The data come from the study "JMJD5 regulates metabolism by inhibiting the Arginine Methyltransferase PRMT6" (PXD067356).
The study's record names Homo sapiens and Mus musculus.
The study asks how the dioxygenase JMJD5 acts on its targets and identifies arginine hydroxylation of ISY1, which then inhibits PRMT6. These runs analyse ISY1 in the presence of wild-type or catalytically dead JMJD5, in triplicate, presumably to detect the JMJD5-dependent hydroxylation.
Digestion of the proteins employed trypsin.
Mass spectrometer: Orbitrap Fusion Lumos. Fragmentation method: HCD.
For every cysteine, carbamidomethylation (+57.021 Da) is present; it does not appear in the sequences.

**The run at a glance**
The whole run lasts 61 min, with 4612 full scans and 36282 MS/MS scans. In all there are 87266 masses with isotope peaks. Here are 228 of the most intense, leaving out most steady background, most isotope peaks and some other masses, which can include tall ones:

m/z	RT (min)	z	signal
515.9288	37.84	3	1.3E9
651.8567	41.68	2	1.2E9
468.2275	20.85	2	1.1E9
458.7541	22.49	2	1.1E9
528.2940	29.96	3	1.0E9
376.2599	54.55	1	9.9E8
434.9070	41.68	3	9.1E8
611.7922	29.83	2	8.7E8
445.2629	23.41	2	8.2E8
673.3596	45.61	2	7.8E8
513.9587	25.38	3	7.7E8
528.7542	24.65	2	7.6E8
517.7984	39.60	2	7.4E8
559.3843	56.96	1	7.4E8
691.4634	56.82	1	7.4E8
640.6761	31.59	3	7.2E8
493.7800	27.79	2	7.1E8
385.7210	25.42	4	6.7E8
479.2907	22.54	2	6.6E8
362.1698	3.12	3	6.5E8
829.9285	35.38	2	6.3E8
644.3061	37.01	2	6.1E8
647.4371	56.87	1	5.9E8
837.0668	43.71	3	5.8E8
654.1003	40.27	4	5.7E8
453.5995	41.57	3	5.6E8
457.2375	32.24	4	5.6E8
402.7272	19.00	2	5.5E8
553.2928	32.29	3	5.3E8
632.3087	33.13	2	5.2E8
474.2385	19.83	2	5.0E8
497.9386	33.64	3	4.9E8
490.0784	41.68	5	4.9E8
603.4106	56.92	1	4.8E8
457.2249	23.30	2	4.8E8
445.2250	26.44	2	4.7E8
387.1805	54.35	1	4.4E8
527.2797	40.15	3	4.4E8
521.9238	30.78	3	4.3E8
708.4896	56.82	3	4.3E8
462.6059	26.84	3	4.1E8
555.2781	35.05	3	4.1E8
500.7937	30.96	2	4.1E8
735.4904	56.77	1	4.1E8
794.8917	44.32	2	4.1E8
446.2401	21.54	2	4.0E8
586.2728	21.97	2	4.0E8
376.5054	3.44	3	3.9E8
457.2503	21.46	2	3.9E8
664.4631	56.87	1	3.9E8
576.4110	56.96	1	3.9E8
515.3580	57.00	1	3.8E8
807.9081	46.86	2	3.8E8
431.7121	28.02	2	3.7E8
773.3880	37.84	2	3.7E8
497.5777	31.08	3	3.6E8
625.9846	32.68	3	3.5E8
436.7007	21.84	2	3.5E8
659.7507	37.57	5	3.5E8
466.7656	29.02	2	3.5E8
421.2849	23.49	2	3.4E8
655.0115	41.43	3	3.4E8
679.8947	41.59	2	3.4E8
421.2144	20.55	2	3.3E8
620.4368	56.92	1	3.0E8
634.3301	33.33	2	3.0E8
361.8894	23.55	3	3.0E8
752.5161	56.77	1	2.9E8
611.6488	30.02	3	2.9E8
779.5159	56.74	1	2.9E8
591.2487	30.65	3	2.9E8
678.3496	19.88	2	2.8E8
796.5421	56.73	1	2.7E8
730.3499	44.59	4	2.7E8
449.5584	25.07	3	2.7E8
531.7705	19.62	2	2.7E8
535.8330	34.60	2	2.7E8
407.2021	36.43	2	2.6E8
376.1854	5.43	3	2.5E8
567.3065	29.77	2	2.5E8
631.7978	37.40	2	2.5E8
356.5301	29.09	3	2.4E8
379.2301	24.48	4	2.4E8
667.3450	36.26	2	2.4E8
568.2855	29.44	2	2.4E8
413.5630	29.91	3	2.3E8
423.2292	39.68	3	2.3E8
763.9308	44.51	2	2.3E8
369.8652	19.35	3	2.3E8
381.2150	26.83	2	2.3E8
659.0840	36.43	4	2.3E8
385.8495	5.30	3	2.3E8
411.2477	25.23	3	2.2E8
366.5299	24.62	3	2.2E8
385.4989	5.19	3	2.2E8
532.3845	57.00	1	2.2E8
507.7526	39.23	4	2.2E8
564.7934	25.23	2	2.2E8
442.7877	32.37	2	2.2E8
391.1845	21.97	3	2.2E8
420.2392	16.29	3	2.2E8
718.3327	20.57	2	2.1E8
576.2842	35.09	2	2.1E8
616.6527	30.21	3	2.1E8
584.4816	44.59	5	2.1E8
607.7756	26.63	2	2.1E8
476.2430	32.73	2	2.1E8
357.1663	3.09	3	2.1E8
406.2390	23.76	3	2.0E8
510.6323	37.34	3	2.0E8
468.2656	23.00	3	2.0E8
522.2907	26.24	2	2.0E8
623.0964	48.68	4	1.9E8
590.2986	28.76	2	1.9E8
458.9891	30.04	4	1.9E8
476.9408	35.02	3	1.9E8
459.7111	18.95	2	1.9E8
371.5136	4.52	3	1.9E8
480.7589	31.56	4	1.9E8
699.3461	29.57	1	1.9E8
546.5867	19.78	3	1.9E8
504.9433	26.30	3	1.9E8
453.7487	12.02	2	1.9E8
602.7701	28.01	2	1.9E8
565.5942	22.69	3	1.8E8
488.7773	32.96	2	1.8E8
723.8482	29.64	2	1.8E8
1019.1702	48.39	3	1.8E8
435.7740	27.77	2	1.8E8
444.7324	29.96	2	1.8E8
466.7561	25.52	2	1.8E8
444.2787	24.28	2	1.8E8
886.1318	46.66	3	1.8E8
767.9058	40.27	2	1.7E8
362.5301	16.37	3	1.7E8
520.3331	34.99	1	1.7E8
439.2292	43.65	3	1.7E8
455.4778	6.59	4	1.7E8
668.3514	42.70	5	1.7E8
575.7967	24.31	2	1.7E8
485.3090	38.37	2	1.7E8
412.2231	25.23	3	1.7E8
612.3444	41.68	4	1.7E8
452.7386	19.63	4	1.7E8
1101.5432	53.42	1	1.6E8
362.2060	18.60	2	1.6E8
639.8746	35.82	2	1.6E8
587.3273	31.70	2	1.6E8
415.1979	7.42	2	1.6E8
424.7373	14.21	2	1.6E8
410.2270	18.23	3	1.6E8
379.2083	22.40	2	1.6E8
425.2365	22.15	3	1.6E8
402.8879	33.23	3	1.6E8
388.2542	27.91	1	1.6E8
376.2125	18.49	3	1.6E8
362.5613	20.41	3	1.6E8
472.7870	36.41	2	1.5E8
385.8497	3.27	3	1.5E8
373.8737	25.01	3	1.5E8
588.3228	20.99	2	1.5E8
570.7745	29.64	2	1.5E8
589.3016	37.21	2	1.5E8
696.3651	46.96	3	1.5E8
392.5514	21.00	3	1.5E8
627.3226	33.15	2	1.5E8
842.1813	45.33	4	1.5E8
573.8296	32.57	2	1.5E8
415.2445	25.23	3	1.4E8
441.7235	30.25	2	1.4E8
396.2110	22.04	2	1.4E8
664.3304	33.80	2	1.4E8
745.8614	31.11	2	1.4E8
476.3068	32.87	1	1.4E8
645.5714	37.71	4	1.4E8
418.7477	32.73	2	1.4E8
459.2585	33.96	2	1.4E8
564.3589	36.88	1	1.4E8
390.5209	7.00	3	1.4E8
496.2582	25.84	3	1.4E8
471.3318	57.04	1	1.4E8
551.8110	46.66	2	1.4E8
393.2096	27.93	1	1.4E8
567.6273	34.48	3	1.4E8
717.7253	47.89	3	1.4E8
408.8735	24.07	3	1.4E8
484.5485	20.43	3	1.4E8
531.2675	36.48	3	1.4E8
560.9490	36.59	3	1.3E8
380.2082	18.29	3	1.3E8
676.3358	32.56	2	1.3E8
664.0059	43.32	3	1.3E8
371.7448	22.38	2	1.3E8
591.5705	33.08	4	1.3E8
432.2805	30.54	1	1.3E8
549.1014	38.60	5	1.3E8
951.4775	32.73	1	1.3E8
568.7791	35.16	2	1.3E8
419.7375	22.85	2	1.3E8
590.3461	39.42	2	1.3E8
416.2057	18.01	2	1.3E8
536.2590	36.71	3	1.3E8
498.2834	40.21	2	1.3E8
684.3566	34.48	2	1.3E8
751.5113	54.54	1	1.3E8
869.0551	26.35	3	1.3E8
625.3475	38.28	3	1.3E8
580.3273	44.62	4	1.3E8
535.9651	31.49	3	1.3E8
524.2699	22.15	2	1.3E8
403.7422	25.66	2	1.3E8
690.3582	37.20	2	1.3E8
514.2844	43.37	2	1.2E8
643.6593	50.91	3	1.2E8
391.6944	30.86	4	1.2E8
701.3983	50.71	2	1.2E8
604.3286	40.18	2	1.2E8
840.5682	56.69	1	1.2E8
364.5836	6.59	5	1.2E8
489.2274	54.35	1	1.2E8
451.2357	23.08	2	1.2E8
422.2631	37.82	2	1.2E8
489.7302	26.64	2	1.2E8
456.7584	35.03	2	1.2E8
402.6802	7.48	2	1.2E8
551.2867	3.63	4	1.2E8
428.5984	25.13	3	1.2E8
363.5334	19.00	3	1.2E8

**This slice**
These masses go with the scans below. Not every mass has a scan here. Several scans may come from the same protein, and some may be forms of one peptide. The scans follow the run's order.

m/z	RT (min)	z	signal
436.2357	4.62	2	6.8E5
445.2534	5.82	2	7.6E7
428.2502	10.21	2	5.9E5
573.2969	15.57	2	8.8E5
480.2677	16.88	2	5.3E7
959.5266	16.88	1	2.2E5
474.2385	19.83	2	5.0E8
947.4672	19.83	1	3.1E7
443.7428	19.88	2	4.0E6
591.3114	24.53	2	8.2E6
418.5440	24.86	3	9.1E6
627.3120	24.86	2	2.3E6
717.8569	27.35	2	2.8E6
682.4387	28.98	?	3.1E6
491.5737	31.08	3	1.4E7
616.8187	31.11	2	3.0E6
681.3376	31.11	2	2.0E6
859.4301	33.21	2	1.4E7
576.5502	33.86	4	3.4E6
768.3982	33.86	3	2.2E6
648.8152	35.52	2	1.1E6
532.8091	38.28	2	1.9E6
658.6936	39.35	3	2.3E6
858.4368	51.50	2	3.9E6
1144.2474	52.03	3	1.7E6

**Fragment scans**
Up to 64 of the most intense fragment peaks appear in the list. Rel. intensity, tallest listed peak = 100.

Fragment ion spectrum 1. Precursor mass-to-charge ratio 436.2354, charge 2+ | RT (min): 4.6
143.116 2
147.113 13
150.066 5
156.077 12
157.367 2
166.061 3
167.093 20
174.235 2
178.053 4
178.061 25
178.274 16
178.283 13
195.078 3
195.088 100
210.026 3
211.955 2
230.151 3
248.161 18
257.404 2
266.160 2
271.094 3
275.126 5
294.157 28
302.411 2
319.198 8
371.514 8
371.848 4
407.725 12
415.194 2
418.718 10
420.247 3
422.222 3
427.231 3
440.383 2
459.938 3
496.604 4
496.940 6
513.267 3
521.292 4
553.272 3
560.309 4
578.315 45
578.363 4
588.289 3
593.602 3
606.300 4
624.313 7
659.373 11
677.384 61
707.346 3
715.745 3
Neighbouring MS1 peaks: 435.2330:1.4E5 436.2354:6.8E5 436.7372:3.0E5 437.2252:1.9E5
Proposed peptides:
  GHVGTTATK (prob. 99%)
Source protein: Target of rapamycin complex 2 subunit MAPKAP1 (MAPKAP1, Q9BPZ7)
Matched peaks: y1 = 147.113, y2 = 248.161, y3 = 319.198, y4 = 420.247, y5 = 521.292, y6 = 578.315, y7 = 677.384, y8(2+) = 407.725, b2 = 195.088, b3 = 294.157, b6 = 553.272, b7 = 624.313, y2-18 = 230.151, y6-18 = 560.309, y7-18 = 659.373, b7-18 = 606.300, b8-18 = 707.346, a2 = 167.093, a3 = 266.160, parent-18(2+) = 427.231

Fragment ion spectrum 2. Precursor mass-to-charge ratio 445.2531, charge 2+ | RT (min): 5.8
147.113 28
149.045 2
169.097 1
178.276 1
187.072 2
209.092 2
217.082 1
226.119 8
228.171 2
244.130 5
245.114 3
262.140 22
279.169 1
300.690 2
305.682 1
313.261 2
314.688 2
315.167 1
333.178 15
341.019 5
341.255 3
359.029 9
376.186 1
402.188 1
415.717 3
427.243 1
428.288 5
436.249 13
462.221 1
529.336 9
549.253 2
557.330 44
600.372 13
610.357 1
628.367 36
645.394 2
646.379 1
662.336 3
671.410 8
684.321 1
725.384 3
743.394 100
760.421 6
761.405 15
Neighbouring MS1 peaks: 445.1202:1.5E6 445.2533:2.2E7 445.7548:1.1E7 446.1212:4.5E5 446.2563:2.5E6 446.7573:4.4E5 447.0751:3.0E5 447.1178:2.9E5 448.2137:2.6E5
Proposed peptides:
  GK(+42.05)ISEADK (prob. 45%)
  GK(+42.05)LSEADK (prob. 45%)
Source protein: Heat shock 70 kDa protein 1A (HSPA1A, P0DMV8) (or a close relative)
Matched peaks (first sequence): y1 = 147.113, y2 = 262.140, y3 = 333.178, y4 = 462.221, y5 = 549.253, y6 = 662.336, b2 = 228.171, b3 = 341.255, b4 = 428.288, b5 = 557.330, b5(2+) = 279.169, b6 = 628.367, b6(2+) = 314.688, b7 = 743.394, y2-18 = 244.130, y2-17 = 245.114, y3-18 = 315.167, b6-18 = 610.357, b6-18(2+) = 305.682, b7-18 = 725.384, a3 = 313.261, a5 = 529.336, a6 = 600.372, parent-18(2+) = 436.249, internal AD = 187.072, internal SE = 217.082

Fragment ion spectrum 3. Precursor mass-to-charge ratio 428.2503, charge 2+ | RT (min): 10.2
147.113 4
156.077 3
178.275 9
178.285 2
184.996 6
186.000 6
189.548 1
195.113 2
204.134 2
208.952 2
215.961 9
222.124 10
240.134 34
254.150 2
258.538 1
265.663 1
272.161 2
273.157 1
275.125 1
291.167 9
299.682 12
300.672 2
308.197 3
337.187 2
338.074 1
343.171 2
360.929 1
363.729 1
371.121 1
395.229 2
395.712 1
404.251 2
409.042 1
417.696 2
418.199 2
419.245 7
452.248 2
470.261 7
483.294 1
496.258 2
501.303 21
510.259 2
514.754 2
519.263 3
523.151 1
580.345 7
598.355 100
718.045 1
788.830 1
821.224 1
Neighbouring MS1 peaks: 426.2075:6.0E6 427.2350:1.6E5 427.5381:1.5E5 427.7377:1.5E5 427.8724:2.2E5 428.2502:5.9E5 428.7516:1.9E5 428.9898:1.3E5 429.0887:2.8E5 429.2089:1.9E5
Proposed peptides:
  EKPPISGK (prob. 99%)
Source protein: Target of rapamycin complex 2 subunit MAPKAP1 (MAPKAP1, Q9BPZ7)
Matched peaks: y1 = 147.113, y2 = 204.134, y3 = 291.167, y4 = 404.251, y5 = 501.303, y6 = 598.355, y6(2+) = 299.682, y7(2+) = 363.729, b4 = 452.248, y3-18 = 273.157, y5-18 = 483.294, y6-18 = 580.345, b2-18 = 240.134, b3-18 = 337.187, parent-18(2+) = 419.245, internal PP = 195.113, internal PPI = 308.197, internal PPIS = 395.229

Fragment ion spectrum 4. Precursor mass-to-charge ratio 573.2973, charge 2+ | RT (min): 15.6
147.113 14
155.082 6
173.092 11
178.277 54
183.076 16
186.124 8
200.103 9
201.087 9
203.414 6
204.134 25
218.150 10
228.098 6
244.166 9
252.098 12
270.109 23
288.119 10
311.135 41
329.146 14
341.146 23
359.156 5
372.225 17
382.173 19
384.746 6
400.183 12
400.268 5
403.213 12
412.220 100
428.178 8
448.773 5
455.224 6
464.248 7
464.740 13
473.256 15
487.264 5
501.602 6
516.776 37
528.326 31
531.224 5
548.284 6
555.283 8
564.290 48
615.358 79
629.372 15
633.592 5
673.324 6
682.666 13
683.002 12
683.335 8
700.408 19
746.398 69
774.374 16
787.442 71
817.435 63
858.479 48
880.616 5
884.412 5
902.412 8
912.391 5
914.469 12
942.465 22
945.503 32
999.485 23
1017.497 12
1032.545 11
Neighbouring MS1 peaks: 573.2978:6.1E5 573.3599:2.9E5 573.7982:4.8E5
Proposed peptides:
  (+42.01)-ASSASARTPAGK (prob. 99%)
Source protein: Zinc finger protein 830 (ZNF830, Q96NB3)
Matched peaks: y1 = 147.113, y2 = 204.134, y4 = 372.225, y6 = 629.372, y7 = 700.408, y8 = 787.442, y9 = 858.479, y10 = 945.503, y10(2+) = 473.256, y11 = 1032.545, y11(2+) = 516.776, b2 = 201.087, b3 = 288.119, b4 = 359.156, b7 = 673.324, b8 = 774.374, b10 = 942.465, b11 = 999.485, y2-18 = 186.124, b2-18 = 183.076, b3-18 = 270.109, b4-18 = 341.146, b5-18 = 428.178, a2 = 173.092, a10 = 914.469, parent-18(2+) = 564.290

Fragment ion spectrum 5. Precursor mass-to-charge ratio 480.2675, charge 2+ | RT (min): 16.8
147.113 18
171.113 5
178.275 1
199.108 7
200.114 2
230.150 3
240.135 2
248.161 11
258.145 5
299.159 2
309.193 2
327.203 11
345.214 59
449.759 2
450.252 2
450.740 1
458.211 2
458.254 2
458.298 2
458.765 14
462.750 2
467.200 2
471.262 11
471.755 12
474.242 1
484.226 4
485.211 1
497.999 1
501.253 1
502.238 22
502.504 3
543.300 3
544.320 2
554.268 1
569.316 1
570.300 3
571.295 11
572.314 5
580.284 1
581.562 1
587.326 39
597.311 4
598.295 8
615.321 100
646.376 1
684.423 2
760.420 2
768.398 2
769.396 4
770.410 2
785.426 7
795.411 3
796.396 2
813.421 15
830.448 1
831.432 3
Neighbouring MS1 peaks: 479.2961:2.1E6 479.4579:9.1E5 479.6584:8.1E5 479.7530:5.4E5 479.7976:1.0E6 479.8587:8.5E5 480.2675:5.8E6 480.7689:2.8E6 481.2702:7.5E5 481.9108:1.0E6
Proposed peptides:
  (+43.01)-RNSTIPTK (prob. 90%)
Source protein: Heat shock 70 kDa protein 1A (HSPA1A, P0DMV8) (or a close relative)
Matched peaks: y1 = 147.113, y2 = 248.161, y3 = 345.214, y4 = 458.298, y6 = 646.376, y7 = 760.420, b1 = 200.114, b4 = 502.238, b5 = 615.321, b7 = 813.421, y2-18 = 230.150, y3-18 = 327.203, b4-18 = 484.226, b4-17 = 485.211, b5-18 = 597.311, b5-17 = 598.295, b5-18(2+) = 299.159, b7-18 = 795.411, b7-17 = 796.396, a4 = 474.242, a5 = 587.326, a7 = 785.426, parent-18(2+) = 471.262, parent-17(2+) = 471.755, internal PT-28 = 171.113, internal PT = 199.108

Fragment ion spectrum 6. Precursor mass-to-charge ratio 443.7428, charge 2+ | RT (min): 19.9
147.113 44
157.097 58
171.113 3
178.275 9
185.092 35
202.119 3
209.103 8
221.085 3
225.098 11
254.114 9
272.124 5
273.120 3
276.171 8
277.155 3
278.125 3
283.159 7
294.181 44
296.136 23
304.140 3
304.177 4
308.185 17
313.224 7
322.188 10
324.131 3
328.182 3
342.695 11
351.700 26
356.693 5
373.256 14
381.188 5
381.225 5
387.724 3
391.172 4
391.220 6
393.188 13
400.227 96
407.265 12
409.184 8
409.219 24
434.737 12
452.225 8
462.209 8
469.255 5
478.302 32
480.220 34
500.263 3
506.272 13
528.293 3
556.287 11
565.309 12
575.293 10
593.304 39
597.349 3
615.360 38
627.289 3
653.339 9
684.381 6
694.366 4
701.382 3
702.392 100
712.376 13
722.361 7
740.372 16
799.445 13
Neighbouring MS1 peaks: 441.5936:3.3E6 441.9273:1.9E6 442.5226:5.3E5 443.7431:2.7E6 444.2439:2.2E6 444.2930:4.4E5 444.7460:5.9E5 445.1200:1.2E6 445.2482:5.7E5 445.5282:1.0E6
Proposed peptides:
  SPSHAIFK (prob. 99%)
Source protein: Target of rapamycin complex 2 subunit MAPKAP1 (MAPKAP1, Q9BPZ7)
Matched peaks: y1 = 147.113, y2 = 294.181, y3 = 407.265, y4 = 478.302, y5 = 615.360, y5(2+) = 308.185, y6 = 702.392, y6(2+) = 351.700, y7 = 799.445, y7(2+) = 400.227, b2 = 185.092, b3 = 272.124, b4 = 409.184, b5 = 480.220, b6 = 593.304, b7 = 740.372, y2-18 = 276.171, y2-17 = 277.155, y6-18 = 684.381, y6-18(2+) = 342.695, y7-18(2+) = 391.220, b3-18 = 254.114, b4-18 = 391.172, b5-18 = 462.209, b6-18 = 575.293, b7-18 = 722.361, a2 = 157.097, a4 = 381.188, a5 = 452.225, a6 = 565.309, a7 = 712.376, parent-18(2+) = 434.737, internal HA = 209.103, internal SH = 225.098, internal SHA-18 = 278.125, internal SHA = 296.136, internal HAI = 322.188, internal PSHA = 393.188, internal SHAI = 409.219, internal HAIF = 469.255, internal PSHAI = 506.272, internal PSHAIF = 653.339

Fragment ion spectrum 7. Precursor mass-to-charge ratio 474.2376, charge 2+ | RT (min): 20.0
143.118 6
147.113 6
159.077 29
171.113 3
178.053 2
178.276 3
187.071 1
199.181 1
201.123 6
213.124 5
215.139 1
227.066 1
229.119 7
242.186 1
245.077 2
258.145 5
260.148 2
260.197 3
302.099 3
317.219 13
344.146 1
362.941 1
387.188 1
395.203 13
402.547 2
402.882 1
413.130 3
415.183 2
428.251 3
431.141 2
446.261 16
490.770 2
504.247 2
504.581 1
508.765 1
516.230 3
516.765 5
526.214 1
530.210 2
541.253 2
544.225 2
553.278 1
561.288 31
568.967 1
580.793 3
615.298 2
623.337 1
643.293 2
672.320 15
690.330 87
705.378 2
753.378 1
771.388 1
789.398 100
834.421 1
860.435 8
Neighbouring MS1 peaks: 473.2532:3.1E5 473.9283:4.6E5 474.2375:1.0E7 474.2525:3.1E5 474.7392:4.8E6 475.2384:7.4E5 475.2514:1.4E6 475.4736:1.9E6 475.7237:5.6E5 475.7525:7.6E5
Proposed peptides:
  SAVEDEGLK (prob. 99%)
Source protein: Heat shock 70 kDa protein 1A (HSPA1A, P0DMV8) (or a close relative)
Matched peaks: y1 = 147.113, y2 = 260.197, y3 = 317.219, y4 = 446.261, y5 = 561.288, y6 = 690.330, y7 = 789.398, y7(2+) = 395.203, y8 = 860.435, b2 = 159.077, b3 = 258.145, b4 = 387.188, y2-18 = 242.186, y4-18 = 428.251, y6-18 = 672.320, y7-18 = 771.388, internal AV-28 = 143.118, internal AV = 171.113, internal EG = 187.071, internal VE-28 = 201.123, internal ED-18 = 227.066, internal VE = 229.119, internal ED = 245.077, internal DEG = 302.099, internal VED = 344.146, internal AVED = 415.183, internal EDEG = 431.141

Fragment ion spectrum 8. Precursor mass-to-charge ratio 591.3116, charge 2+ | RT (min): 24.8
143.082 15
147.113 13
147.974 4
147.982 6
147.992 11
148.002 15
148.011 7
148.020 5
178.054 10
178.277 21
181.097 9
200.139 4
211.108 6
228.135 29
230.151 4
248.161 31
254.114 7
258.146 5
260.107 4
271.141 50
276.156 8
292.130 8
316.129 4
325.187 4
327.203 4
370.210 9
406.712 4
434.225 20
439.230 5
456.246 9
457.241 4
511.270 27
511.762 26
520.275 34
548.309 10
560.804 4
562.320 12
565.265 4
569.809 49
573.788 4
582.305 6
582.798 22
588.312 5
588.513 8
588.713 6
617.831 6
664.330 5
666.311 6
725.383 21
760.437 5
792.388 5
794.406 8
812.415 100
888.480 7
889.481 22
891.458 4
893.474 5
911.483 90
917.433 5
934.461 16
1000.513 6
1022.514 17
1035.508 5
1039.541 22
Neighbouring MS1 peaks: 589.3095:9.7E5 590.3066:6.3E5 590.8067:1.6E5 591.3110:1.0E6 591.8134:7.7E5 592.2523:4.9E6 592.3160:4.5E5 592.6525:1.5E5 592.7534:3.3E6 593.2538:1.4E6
Proposed peptides:
  (+43.01)-VQVSYKGETK (prob. 80%)
  something else (prob. 20%)
Source protein: Heat shock 70 kDa protein 1A (HSPA1A, P0DMV8), if the peptide is right
Matched peaks: y1 = 147.113, y2 = 248.161, y4 = 434.225, y5 = 562.320, y6 = 725.383, y7 = 812.415, y7(2+) = 406.712, y8 = 911.483, y8(2+) = 456.246, y9 = 1039.541, y9(2+) = 520.275, b1 = 143.082, b2 = 271.141, b3 = 370.210, b4 = 457.241, b8 = 934.461, b9 = 1035.508, y2-18 = 230.151, y7-18 = 794.406, y8-18 = 893.474, y9-17 = 1022.514, y9-18(2+) = 511.270, y9-17(2+) = 511.762, b2-17 = 254.114, b4-18 = 439.230, b8-17 = 917.433, parent-18(2+) = 582.305, parent-17(2+) = 582.798, internal QV-28 = 200.139, internal QV = 228.135

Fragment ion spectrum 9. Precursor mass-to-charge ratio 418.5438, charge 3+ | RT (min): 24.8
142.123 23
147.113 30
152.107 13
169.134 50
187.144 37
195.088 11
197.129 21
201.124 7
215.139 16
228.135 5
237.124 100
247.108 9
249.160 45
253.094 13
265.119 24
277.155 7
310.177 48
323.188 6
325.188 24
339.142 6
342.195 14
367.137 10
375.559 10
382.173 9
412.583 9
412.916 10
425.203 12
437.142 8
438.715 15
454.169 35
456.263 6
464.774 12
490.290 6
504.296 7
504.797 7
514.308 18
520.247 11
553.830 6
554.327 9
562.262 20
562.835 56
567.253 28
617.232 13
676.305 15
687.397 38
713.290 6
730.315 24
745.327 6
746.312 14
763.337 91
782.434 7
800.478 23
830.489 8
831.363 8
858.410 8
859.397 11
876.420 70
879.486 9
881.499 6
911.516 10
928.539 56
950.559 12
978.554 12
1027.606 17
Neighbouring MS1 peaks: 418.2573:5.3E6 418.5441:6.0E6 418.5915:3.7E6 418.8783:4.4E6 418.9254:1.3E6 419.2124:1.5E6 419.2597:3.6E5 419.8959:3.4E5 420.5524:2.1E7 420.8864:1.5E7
Proposed peptides:
  LTYLSNHDYK (prob. 99%)
Source protein: Target of rapamycin complex 2 subunit MAPKAP1 (MAPKAP1, Q9BPZ7)
Matched peaks: y1 = 147.113, y2 = 310.177, y3 = 425.203, y4 = 562.262, y5 = 676.305, y6 = 763.337, y6(2+) = 382.173, y7 = 876.420, y7(2+) = 438.715, y8(2+) = 520.247, b2 = 215.139, y6-18 = 745.327, y6-17 = 746.312, y7-18 = 858.410, y7-17 = 859.397, b2-18 = 197.129, a2 = 187.144, internal SNH = 339.142, internal NHD = 367.137, internal SNHD = 454.169
Looks chimeric with: KPVQLPRGMVK/3 at m/z 418.26, with y6 = 687.397, y7 = 800.478, y8 = 928.539, y9 = 1027.606

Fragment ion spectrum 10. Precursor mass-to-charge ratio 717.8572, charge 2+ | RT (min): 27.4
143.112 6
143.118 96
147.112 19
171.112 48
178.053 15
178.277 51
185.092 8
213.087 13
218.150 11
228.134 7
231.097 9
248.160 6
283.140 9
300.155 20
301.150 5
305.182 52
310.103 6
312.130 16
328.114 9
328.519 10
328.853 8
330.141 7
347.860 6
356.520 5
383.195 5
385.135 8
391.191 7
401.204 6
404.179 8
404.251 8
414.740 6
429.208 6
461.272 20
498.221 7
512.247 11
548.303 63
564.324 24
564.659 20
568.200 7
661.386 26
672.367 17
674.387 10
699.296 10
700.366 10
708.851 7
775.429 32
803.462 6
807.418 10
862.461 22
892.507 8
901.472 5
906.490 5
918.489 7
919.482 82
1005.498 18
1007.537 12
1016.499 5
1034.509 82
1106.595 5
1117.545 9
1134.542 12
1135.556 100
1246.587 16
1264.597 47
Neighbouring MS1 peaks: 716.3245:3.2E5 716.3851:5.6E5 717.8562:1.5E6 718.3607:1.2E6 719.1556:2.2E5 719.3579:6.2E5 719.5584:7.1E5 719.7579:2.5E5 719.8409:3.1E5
Proposed peptides:
  GIETDGSNLSGVSAK (prob. 99%)
Source protein: Suppressor of fused homolog (SUFU, Q9UMX1)
Matched peaks: y1 = 147.112, y2 = 218.150, y3 = 305.182, y4 = 404.251, y5 = 461.272, y6 = 548.303, y7 = 661.386, y8 = 775.429, y9 = 862.461, y10 = 919.482, y11 = 1034.509, y12 = 1135.556, y13 = 1264.597, b2 = 171.112, b3 = 300.155, b4 = 401.204, y10-18 = 901.472, y11-18 = 1016.499, y12-18 = 1117.545, y13-18 = 1246.587, b4-18 = 383.195, b5-18 = 498.221, a2 = 143.118, parent-18(2+) = 708.851, internal ET-18 = 213.087, internal NL = 228.134, internal ET = 231.097

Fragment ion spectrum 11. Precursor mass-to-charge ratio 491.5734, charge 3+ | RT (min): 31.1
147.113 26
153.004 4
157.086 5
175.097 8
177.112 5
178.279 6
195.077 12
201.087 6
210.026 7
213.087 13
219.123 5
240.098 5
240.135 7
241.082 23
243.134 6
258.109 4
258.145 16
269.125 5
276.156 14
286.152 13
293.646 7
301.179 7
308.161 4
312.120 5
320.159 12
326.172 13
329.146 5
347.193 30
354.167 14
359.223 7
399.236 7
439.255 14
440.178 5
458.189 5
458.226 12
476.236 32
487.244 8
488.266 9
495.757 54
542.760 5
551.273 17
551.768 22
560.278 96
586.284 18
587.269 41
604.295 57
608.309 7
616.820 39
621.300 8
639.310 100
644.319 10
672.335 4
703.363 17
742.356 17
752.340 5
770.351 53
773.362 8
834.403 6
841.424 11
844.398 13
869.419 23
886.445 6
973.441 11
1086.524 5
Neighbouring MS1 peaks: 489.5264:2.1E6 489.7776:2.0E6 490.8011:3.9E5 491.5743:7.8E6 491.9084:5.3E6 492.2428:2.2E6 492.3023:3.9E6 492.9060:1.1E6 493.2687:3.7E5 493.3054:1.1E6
Proposed peptides:
  EE(-18.01)IERMVQEAEK (prob. 75%)
  E(-18.01)EIERMVQEAEK (prob. 10%)
  something else (prob. 15%)
Source protein: Heat shock 70 kDa protein 1A (HSPA1A, P0DMV8)
Matched peaks (first sequence): y1 = 147.113, y2 = 276.156, y3 = 347.193, y4 = 476.236, y5 = 604.295, y6 = 703.363, y7 = 834.403, y8(2+) = 495.757, y9(2+) = 560.278, y10(2+) = 616.820, y11(2+) = 672.335, b2 = 241.082, b3 = 354.167, b5 = 639.310, b5(2+) = 320.159, b6 = 770.351, b7 = 869.419, y2-18 = 258.145, y4-18 = 458.226, y5-18 = 586.284, y5-17 = 587.269, y5-18(2+) = 293.646, y8-17(2+) = 487.244, y9-18(2+) = 551.273, y9-17(2+) = 551.768, y10-17(2+) = 608.309, b5-18 = 621.300, b6-18 = 752.340, a2 = 213.087, a3 = 326.172, a6 = 742.356, a7 = 841.424, internal EA = 201.087, internal QE-18 = 240.098, internal IE = 243.134, internal QE = 258.109, internal ER = 286.152, internal QEA = 329.146, internal IER = 399.236, internal QEAE = 458.189

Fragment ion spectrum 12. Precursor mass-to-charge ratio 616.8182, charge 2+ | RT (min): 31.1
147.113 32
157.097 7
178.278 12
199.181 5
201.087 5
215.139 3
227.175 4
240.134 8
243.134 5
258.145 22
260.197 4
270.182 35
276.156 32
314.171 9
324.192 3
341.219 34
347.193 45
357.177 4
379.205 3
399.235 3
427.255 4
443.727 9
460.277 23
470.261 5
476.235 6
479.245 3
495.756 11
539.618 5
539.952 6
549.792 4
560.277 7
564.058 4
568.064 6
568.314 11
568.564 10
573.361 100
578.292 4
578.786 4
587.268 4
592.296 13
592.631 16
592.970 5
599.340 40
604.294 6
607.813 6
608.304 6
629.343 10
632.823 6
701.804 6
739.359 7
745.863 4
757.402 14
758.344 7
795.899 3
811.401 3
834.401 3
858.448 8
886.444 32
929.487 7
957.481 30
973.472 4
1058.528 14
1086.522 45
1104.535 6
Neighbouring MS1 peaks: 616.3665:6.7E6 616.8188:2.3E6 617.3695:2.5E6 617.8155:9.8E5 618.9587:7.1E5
Proposed peptides:
  IERMVQEAEK (prob. 99%)
Source protein: Heat shock 70 kDa protein 1A (HSPA1A, P0DMV8) (or a close relative)
Matched peaks: y1 = 147.113, y2 = 276.156, y3 = 347.193, y4 = 476.235, y5 = 604.294, y7 = 834.401, y8(2+) = 495.756, y9(2+) = 560.277, b2 = 243.134, b3 = 399.235, b5 = 629.343, b6 = 757.402, b6(2+) = 379.205, b7 = 886.444, b7(2+) = 443.727, b8 = 957.481, b8(2+) = 479.245, b9 = 1086.522, y2-18 = 258.145, y5-17 = 587.268, y8-17 = 973.472, a2 = 215.139, a7 = 858.448, a8 = 929.487, a9 = 1058.528, parent-18(2+) = 607.813, parent-17(2+) = 608.304, internal EA = 201.087, internal VQE = 357.177

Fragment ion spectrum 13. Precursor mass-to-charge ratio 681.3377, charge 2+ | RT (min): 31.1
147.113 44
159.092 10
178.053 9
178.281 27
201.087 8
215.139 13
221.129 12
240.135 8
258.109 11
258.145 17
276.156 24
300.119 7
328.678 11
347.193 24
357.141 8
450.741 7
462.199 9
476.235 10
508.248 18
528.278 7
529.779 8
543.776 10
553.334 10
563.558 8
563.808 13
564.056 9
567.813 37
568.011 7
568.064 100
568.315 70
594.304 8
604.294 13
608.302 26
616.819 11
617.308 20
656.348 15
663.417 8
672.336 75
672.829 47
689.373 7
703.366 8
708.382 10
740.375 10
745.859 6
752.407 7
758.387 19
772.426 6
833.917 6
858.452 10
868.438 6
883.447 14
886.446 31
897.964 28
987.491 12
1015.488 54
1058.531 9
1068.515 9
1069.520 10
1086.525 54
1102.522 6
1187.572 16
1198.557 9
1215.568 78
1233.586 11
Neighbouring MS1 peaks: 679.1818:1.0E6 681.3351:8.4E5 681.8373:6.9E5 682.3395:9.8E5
Compared with scan 12, this peptide measures about 129.04 Da heavier. The two peak together, so the shorter may have broken off the longer in the ion source. Recurring here: scan 12's y1, y2, y3, y4 and y5. Moved by the same mass, divided by the ion's charge: that scan's b3 to 528.278 (b4 here), b5 to 758.387 (b6 here), b6 to 886.446 (b7 here), b7 to 1015.488 (b8 here), b7(2+) to 508.248 (b8(2+) here).
Proposed peptides:
  EIERMVQEAEK (prob. 99%)
Source protein: Heat shock 70 kDa protein 1A (HSPA1A, P0DMV8)
Matched peaks: y1 = 147.113, y2 = 276.156, y3 = 347.193, y4 = 476.235, y5 = 604.294, y6 = 703.366, y10(2+) = 616.819, b4 = 528.278, b6 = 758.387, b7 = 886.446, b8 = 1015.488, b8(2+) = 508.248, b9 = 1086.525, b10 = 1215.568, y2-18 = 258.145, y9-17 = 1102.522, y10-17(2+) = 608.302, b6-18 = 740.375, b7-18 = 868.438, b9-18 = 1068.515, a2 = 215.139, a7 = 858.452, a8 = 987.491, a9 = 1058.531, a10 = 1187.572, parent-18(2+) = 672.336, parent-17(2+) = 672.829, internal EA = 201.087, internal QE = 258.109, b9-18 isotope = 1069.520

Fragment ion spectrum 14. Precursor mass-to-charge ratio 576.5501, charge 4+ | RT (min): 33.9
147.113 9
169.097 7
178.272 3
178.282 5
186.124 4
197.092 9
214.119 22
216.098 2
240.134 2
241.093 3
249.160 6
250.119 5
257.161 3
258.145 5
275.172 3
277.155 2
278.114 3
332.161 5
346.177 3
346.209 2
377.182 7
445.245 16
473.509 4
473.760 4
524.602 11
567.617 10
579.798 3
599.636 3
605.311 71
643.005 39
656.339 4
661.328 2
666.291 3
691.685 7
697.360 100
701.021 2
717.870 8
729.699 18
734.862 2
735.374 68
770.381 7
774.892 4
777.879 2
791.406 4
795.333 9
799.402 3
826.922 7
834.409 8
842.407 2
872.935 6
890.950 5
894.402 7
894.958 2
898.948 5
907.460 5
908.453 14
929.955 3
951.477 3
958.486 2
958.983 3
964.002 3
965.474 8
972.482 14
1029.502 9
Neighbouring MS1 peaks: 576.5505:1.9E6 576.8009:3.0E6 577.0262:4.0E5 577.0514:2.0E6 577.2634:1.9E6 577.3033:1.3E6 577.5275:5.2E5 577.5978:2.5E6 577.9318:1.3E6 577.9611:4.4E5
Proposed peptides:
  VNYILESRASTARADYFAQK (prob. 99%)
Source protein: Target of rapamycin complex 2 subunit MAPKAP1 (MAPKAP1, Q9BPZ7)
Matched peaks: y1 = 147.113, y2 = 275.172, y3 = 346.209, y5 = 656.339, y7 = 842.407, y14(3+) = 524.602, y15(3+) = 567.617, y16(2+) = 907.460, y16(3+) = 605.311, y17(2+) = 964.002, y17(3+) = 643.005, y18(3+) = 697.360, y19(3+) = 735.374, b2 = 214.119, b3 = 377.182, y2-18 = 257.161, y2-17 = 258.145, y14-17(2+) = 777.879, y16-17(2+) = 898.948, b2-17 = 197.092, a2 = 186.124, internal YI-28 = 249.160, internal NY-28 = 250.119, internal YI = 277.155, internal NY = 278.114

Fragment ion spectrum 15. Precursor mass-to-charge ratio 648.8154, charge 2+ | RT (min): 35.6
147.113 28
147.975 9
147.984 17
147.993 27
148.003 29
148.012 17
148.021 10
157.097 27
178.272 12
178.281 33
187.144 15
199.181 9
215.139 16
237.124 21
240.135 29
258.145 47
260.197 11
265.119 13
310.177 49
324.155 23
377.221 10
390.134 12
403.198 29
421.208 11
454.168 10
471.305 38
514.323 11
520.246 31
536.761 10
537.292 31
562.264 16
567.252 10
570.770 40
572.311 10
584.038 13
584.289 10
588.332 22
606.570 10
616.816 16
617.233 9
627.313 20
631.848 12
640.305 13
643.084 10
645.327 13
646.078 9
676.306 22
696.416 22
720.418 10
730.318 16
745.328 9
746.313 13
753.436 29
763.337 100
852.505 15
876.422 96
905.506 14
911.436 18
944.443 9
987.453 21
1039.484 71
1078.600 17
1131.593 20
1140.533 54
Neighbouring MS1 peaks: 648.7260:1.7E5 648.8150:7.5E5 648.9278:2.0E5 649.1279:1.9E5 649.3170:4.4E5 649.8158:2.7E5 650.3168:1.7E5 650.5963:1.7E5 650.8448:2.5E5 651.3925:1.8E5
Relative to scan 9, the neutral mass is about 43.01 Da heavier. Recurring here: that scan's y1, y2, y4, y5, y6, y7 and y8(2+). Moved by the same mass: that scan's b2 to 258.145.
Proposed peptides:
  (+43.01)-LTYLSNHDYK (prob. 85%)
  something else (prob. 15%)
Source protein: Target of rapamycin complex 2 subunit MAPKAP1 (MAPKAP1, Q9BPZ7)
Matched peaks: y1 = 147.113, y2 = 310.177, y4 = 562.264, y5 = 676.306, y6 = 763.337, y7 = 876.422, y8 = 1039.484, y8(2+) = 520.246, y9 = 1140.533, y9(2+) = 570.770, b1 = 157.097, b2 = 258.145, b3 = 421.208, b8 = 987.453, y6-18 = 745.328, y6-17 = 746.313, b2-18 = 240.135, b3-18 = 403.198, b9-17(2+) = 567.252, parent-17(2+) = 640.305, internal TY-28 = 237.124, internal TY = 265.119, internal SNHD = 454.168

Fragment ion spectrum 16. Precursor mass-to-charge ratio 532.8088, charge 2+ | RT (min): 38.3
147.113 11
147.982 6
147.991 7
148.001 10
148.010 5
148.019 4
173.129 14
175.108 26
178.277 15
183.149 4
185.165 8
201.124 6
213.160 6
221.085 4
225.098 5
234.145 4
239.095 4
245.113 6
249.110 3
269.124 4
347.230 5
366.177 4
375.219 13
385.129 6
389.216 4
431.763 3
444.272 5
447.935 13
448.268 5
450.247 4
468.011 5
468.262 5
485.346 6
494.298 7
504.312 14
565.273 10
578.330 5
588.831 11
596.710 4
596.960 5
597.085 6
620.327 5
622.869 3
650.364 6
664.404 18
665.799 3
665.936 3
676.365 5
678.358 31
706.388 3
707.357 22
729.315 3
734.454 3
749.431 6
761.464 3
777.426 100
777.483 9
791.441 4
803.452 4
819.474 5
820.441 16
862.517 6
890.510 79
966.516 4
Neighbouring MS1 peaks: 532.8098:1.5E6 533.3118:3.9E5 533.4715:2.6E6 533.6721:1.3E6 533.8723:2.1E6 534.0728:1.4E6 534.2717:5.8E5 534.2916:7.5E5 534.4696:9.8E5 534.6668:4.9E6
Proposed peptides:
  AQIHDLVLVG (prob. 98%)
Source protein: Heat shock 70 kDa protein 1A (HSPA1A, P0DMV8) (or a close relative)
Matched peaks: y2 = 175.108, b4 = 450.247, b5 = 565.273, b6 = 678.358, b7 = 777.426, b7(2+) = 389.216, b8 = 890.510, a6 = 650.364, a7 = 749.431, a8 = 862.517, internal IHD = 366.177

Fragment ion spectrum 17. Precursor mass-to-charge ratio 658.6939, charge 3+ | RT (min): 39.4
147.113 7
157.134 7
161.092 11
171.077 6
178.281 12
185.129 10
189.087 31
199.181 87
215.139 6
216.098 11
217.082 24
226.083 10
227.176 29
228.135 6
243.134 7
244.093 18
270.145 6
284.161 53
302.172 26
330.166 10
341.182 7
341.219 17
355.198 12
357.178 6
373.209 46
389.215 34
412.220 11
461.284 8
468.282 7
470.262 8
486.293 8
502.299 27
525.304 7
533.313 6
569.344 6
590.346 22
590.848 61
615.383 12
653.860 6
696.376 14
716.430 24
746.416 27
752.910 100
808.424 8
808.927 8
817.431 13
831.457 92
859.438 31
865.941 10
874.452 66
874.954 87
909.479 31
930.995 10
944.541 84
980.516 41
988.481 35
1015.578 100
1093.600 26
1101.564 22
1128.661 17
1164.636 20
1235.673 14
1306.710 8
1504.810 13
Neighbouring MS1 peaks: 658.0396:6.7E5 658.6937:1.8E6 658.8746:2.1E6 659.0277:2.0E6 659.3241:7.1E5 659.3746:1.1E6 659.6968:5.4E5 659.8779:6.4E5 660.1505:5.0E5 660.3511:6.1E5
Proposed peptides:
  IINEPTAAAIAYGLDRTGK (prob. 99%)
Source protein: Heat shock 70 kDa protein 1A (HSPA1A, P0DMV8) (or a close relative)
Matched peaks: y1 = 147.113, y4 = 461.284, y7 = 746.416, y8 = 909.479, y9 = 980.516, y10 = 1093.600, y11 = 1164.636, y12 = 1235.673, y13 = 1306.710, y13(2+) = 653.860, y15 = 1504.810, y15(2+) = 752.910, y16(2+) = 817.431, y17(2+) = 874.452, y18(2+) = 930.995, b2 = 227.176, b3 = 341.219, b4 = 470.262, y16-18(2+) = 808.424, y17-17(2+) = 865.941, a2 = 199.181, internal PTA = 270.145, internal PTAA = 341.182, internal INE = 357.178, internal PTAAA = 412.220, internal PTAAAI = 525.304, y16-18(2+) isotope = 808.927, y17(2+) isotope = 874.954
Looks chimeric with: TSIAIDTIINQK/2 at m/z 658.87, with b2 = 189.087, b3 = 302.172, b4 = 373.209, y3 = 389.215, b5 = 486.293, y4 = 502.299, y5 = 615.383, y6 = 716.430, y7 = 831.457, y8 = 944.541, y9 = 1015.578, y10 = 1128.661

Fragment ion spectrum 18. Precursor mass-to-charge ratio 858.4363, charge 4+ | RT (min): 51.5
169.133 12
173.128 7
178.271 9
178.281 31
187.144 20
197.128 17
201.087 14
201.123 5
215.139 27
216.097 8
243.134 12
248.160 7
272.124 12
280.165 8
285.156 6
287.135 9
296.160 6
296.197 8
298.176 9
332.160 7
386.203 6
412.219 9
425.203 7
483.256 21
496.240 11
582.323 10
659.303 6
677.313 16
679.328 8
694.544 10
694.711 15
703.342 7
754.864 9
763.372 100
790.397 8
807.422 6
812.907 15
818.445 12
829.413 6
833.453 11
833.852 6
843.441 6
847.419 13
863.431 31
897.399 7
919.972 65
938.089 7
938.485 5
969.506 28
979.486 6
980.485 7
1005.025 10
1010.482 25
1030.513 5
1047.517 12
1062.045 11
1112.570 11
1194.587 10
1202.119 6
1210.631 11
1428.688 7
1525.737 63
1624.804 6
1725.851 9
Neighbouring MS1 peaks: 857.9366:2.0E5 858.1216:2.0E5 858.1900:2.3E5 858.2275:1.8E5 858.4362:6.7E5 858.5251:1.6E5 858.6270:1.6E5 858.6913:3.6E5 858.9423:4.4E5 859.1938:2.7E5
Proposed peptides:
  EIAEAYLGYPVTNAVITVPAYFNDSQRQATK with an M+1 precursor (prob. 99%)
Source protein: Heat shock 70 kDa protein 1A (HSPA1A, P0DMV8)
Matched peaks: y2 = 248.160, y7 = 818.445, y9 = 1047.517, y10 = 1194.587, y11(2+) = 679.328, y12 = 1428.688, y13 = 1525.737, y13(2+) = 763.372, y14 = 1624.804, y14(2+) = 812.907, y15 = 1725.851, y15(2+) = 863.431, y16(2+) = 919.972, y17(2+) = 969.506, y18(2+) = 1005.025, y19(2+) = 1062.045, y20(2+) = 1112.570, y22(2+) = 1210.631, y22(3+) = 807.422, b2 = 243.134, b6 = 677.313, b7 = 790.397, b8 = 847.419, b9 = 1010.482, y13-17(2+) = 754.864, y22-17(2+) = 1202.119, b3-18 = 296.160, b4-18 = 425.203, b5-18 = 496.240, b6-18 = 659.303, b8-18 = 829.413, a2 = 215.139, internal PV-28 = 169.133, internal VT-28 = 173.128, internal PV = 197.128, internal AE = 201.087, internal VT = 201.123, internal TN = 216.097, internal AEA = 272.124, internal PVT-18 = 280.165, internal NAV = 285.156, internal TNA = 287.135, internal PVT = 298.176, internal PAY = 332.160, internal VTNA = 386.203, internal PVTN = 412.219, internal PVTNA = 483.256, internal PVTNAV = 582.323

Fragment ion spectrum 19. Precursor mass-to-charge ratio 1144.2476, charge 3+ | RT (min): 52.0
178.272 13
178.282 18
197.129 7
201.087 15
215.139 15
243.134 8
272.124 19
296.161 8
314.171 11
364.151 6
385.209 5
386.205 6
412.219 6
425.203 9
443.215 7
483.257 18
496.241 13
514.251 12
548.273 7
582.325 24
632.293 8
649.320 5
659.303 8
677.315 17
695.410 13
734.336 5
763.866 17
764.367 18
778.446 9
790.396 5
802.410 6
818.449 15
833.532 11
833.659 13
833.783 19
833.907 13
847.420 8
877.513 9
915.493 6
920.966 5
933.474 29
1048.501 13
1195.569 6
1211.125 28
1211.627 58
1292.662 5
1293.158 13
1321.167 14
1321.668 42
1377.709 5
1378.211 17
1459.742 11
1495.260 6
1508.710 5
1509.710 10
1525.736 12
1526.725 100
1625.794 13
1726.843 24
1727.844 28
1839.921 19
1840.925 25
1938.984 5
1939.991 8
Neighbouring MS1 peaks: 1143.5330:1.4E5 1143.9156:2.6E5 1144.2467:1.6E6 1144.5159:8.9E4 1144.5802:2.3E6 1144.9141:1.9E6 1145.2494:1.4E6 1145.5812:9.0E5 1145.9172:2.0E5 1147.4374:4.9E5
Proposed peptides:
  EIAEAYLGYPVTNAVITVPAYFN(+0.98)DSQRQATK (prob. 99%)
Source protein: Heat shock 70 kDa protein 1A (HSPA1A, P0DMV8)
Matched peaks: y7 = 818.449, y8 = 933.474, y9 = 1048.501, y10 = 1195.569, y13 = 1526.725, y13(2+) = 763.866, y14 = 1625.794, y15 = 1726.843, y16 = 1839.921, y17 = 1938.984, y22(2+) = 1211.125, y23(2+) = 1292.662, y24(2+) = 1321.167, y25(2+) = 1377.709, b2 = 243.134, b3 = 314.171, b4 = 443.215, b5 = 514.251, b6 = 677.315, b7 = 790.396, b8 = 847.420, y13-18 = 1508.710, y13-17 = 1509.710, b3-18 = 296.161, b4-18 = 425.203, b5-18 = 496.241, b6-18 = 659.303, a2 = 215.139, a6 = 649.320, internal PV = 197.129, internal AE = 201.087, internal AEA = 272.124, internal EAY = 364.151, internal IAEA = 385.209, internal VTNA = 386.205, internal PVTN = 412.219, internal PVTNA = 483.257, internal PVTNAV = 582.325, y13(2+) isotope = 764.367, y22(2+) isotope = 1211.627, y23(2+) isotope = 1293.158, y24(2+) isotope = 1321.668, y15 isotope = 1727.844, y16 isotope = 1840.925, y17 isotope = 1939.991

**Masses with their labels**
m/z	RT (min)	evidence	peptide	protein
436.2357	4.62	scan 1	GHVGTTATK	MAPKAP1
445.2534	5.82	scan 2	GK(+42.05)ISEADK (I or L uncertain)	HSPA1A (or a close relative)
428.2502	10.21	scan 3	EKPPISGK	MAPKAP1
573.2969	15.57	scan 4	(+42.01)-ASSASARTPAGK	ZNF830
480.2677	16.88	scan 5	(+43.01)-RNSTIPTK	HSPA1A (or a close relative)
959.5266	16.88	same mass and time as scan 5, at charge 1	(+43.01)-RNSTIPTK	HSPA1A (or a close relative)
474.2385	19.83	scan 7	SAVEDEGLK	HSPA1A (or a close relative)
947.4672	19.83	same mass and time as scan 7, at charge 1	SAVEDEGLK	HSPA1A (or a close relative)
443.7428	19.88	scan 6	SPSHAIFK	MAPKAP1
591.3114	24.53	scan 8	(+43.01)-VQVSYKGETK (uncertain)	HSPA1A, if the peptide is right
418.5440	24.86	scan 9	LTYLSNHDYK	MAPKAP1
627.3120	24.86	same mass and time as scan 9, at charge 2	LTYLSNHDYK	MAPKAP1
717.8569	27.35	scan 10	GIETDGSNLSGVSAK	SUFU
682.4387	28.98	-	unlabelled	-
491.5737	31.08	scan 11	EE(-18.01)IERMVQEAEK (site uncertain)	HSPA1A
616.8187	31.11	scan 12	IERMVQEAEK	HSPA1A (or a close relative)
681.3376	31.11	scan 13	EIERMVQEAEK	HSPA1A
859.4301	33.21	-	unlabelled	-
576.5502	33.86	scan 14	VNYILESRASTARADYFAQK	MAPKAP1
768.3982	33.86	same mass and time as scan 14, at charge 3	VNYILESRASTARADYFAQK	MAPKAP1
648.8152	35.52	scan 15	(+43.01)-LTYLSNHDYK	MAPKAP1
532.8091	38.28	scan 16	AQIHDLVLVG	HSPA1A (or a close relative)
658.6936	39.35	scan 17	IINEPTAAAIAYGLDRTGK	HSPA1A (or a close relative)
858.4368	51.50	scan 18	EIAEAYLGYPVTNAVITVPAYFNDSQRQATK with an M+1 precursor	HSPA1A
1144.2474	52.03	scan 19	EIAEAYLGYPVTNAVITVPAYFN(+0.98)DSQRQATK	HSPA1A

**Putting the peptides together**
- Scans 1, 3, 6, 9, 14 and 15: 5 peptides of Target of rapamycin complex 2 subunit MAPKAP1 (MAPKAP1, Q9BPZ7). These scans cover residues 131-138, 167-175, 447-464 and 482-501 of its 522 residues.
- Scans 2, 5, 7, 11, 12, 13, 16, 17, 18 and 19: 9 peptides of Heat shock 70 kDa protein 1A (HSPA1A, P0DMV8). These scans cover residues 129-159, 172-190, 329-338, 416-423, 513-524 and 551-567 of its 641 residues. 6 of the peptides could also come from a close relative. Scan 8 may belong here too.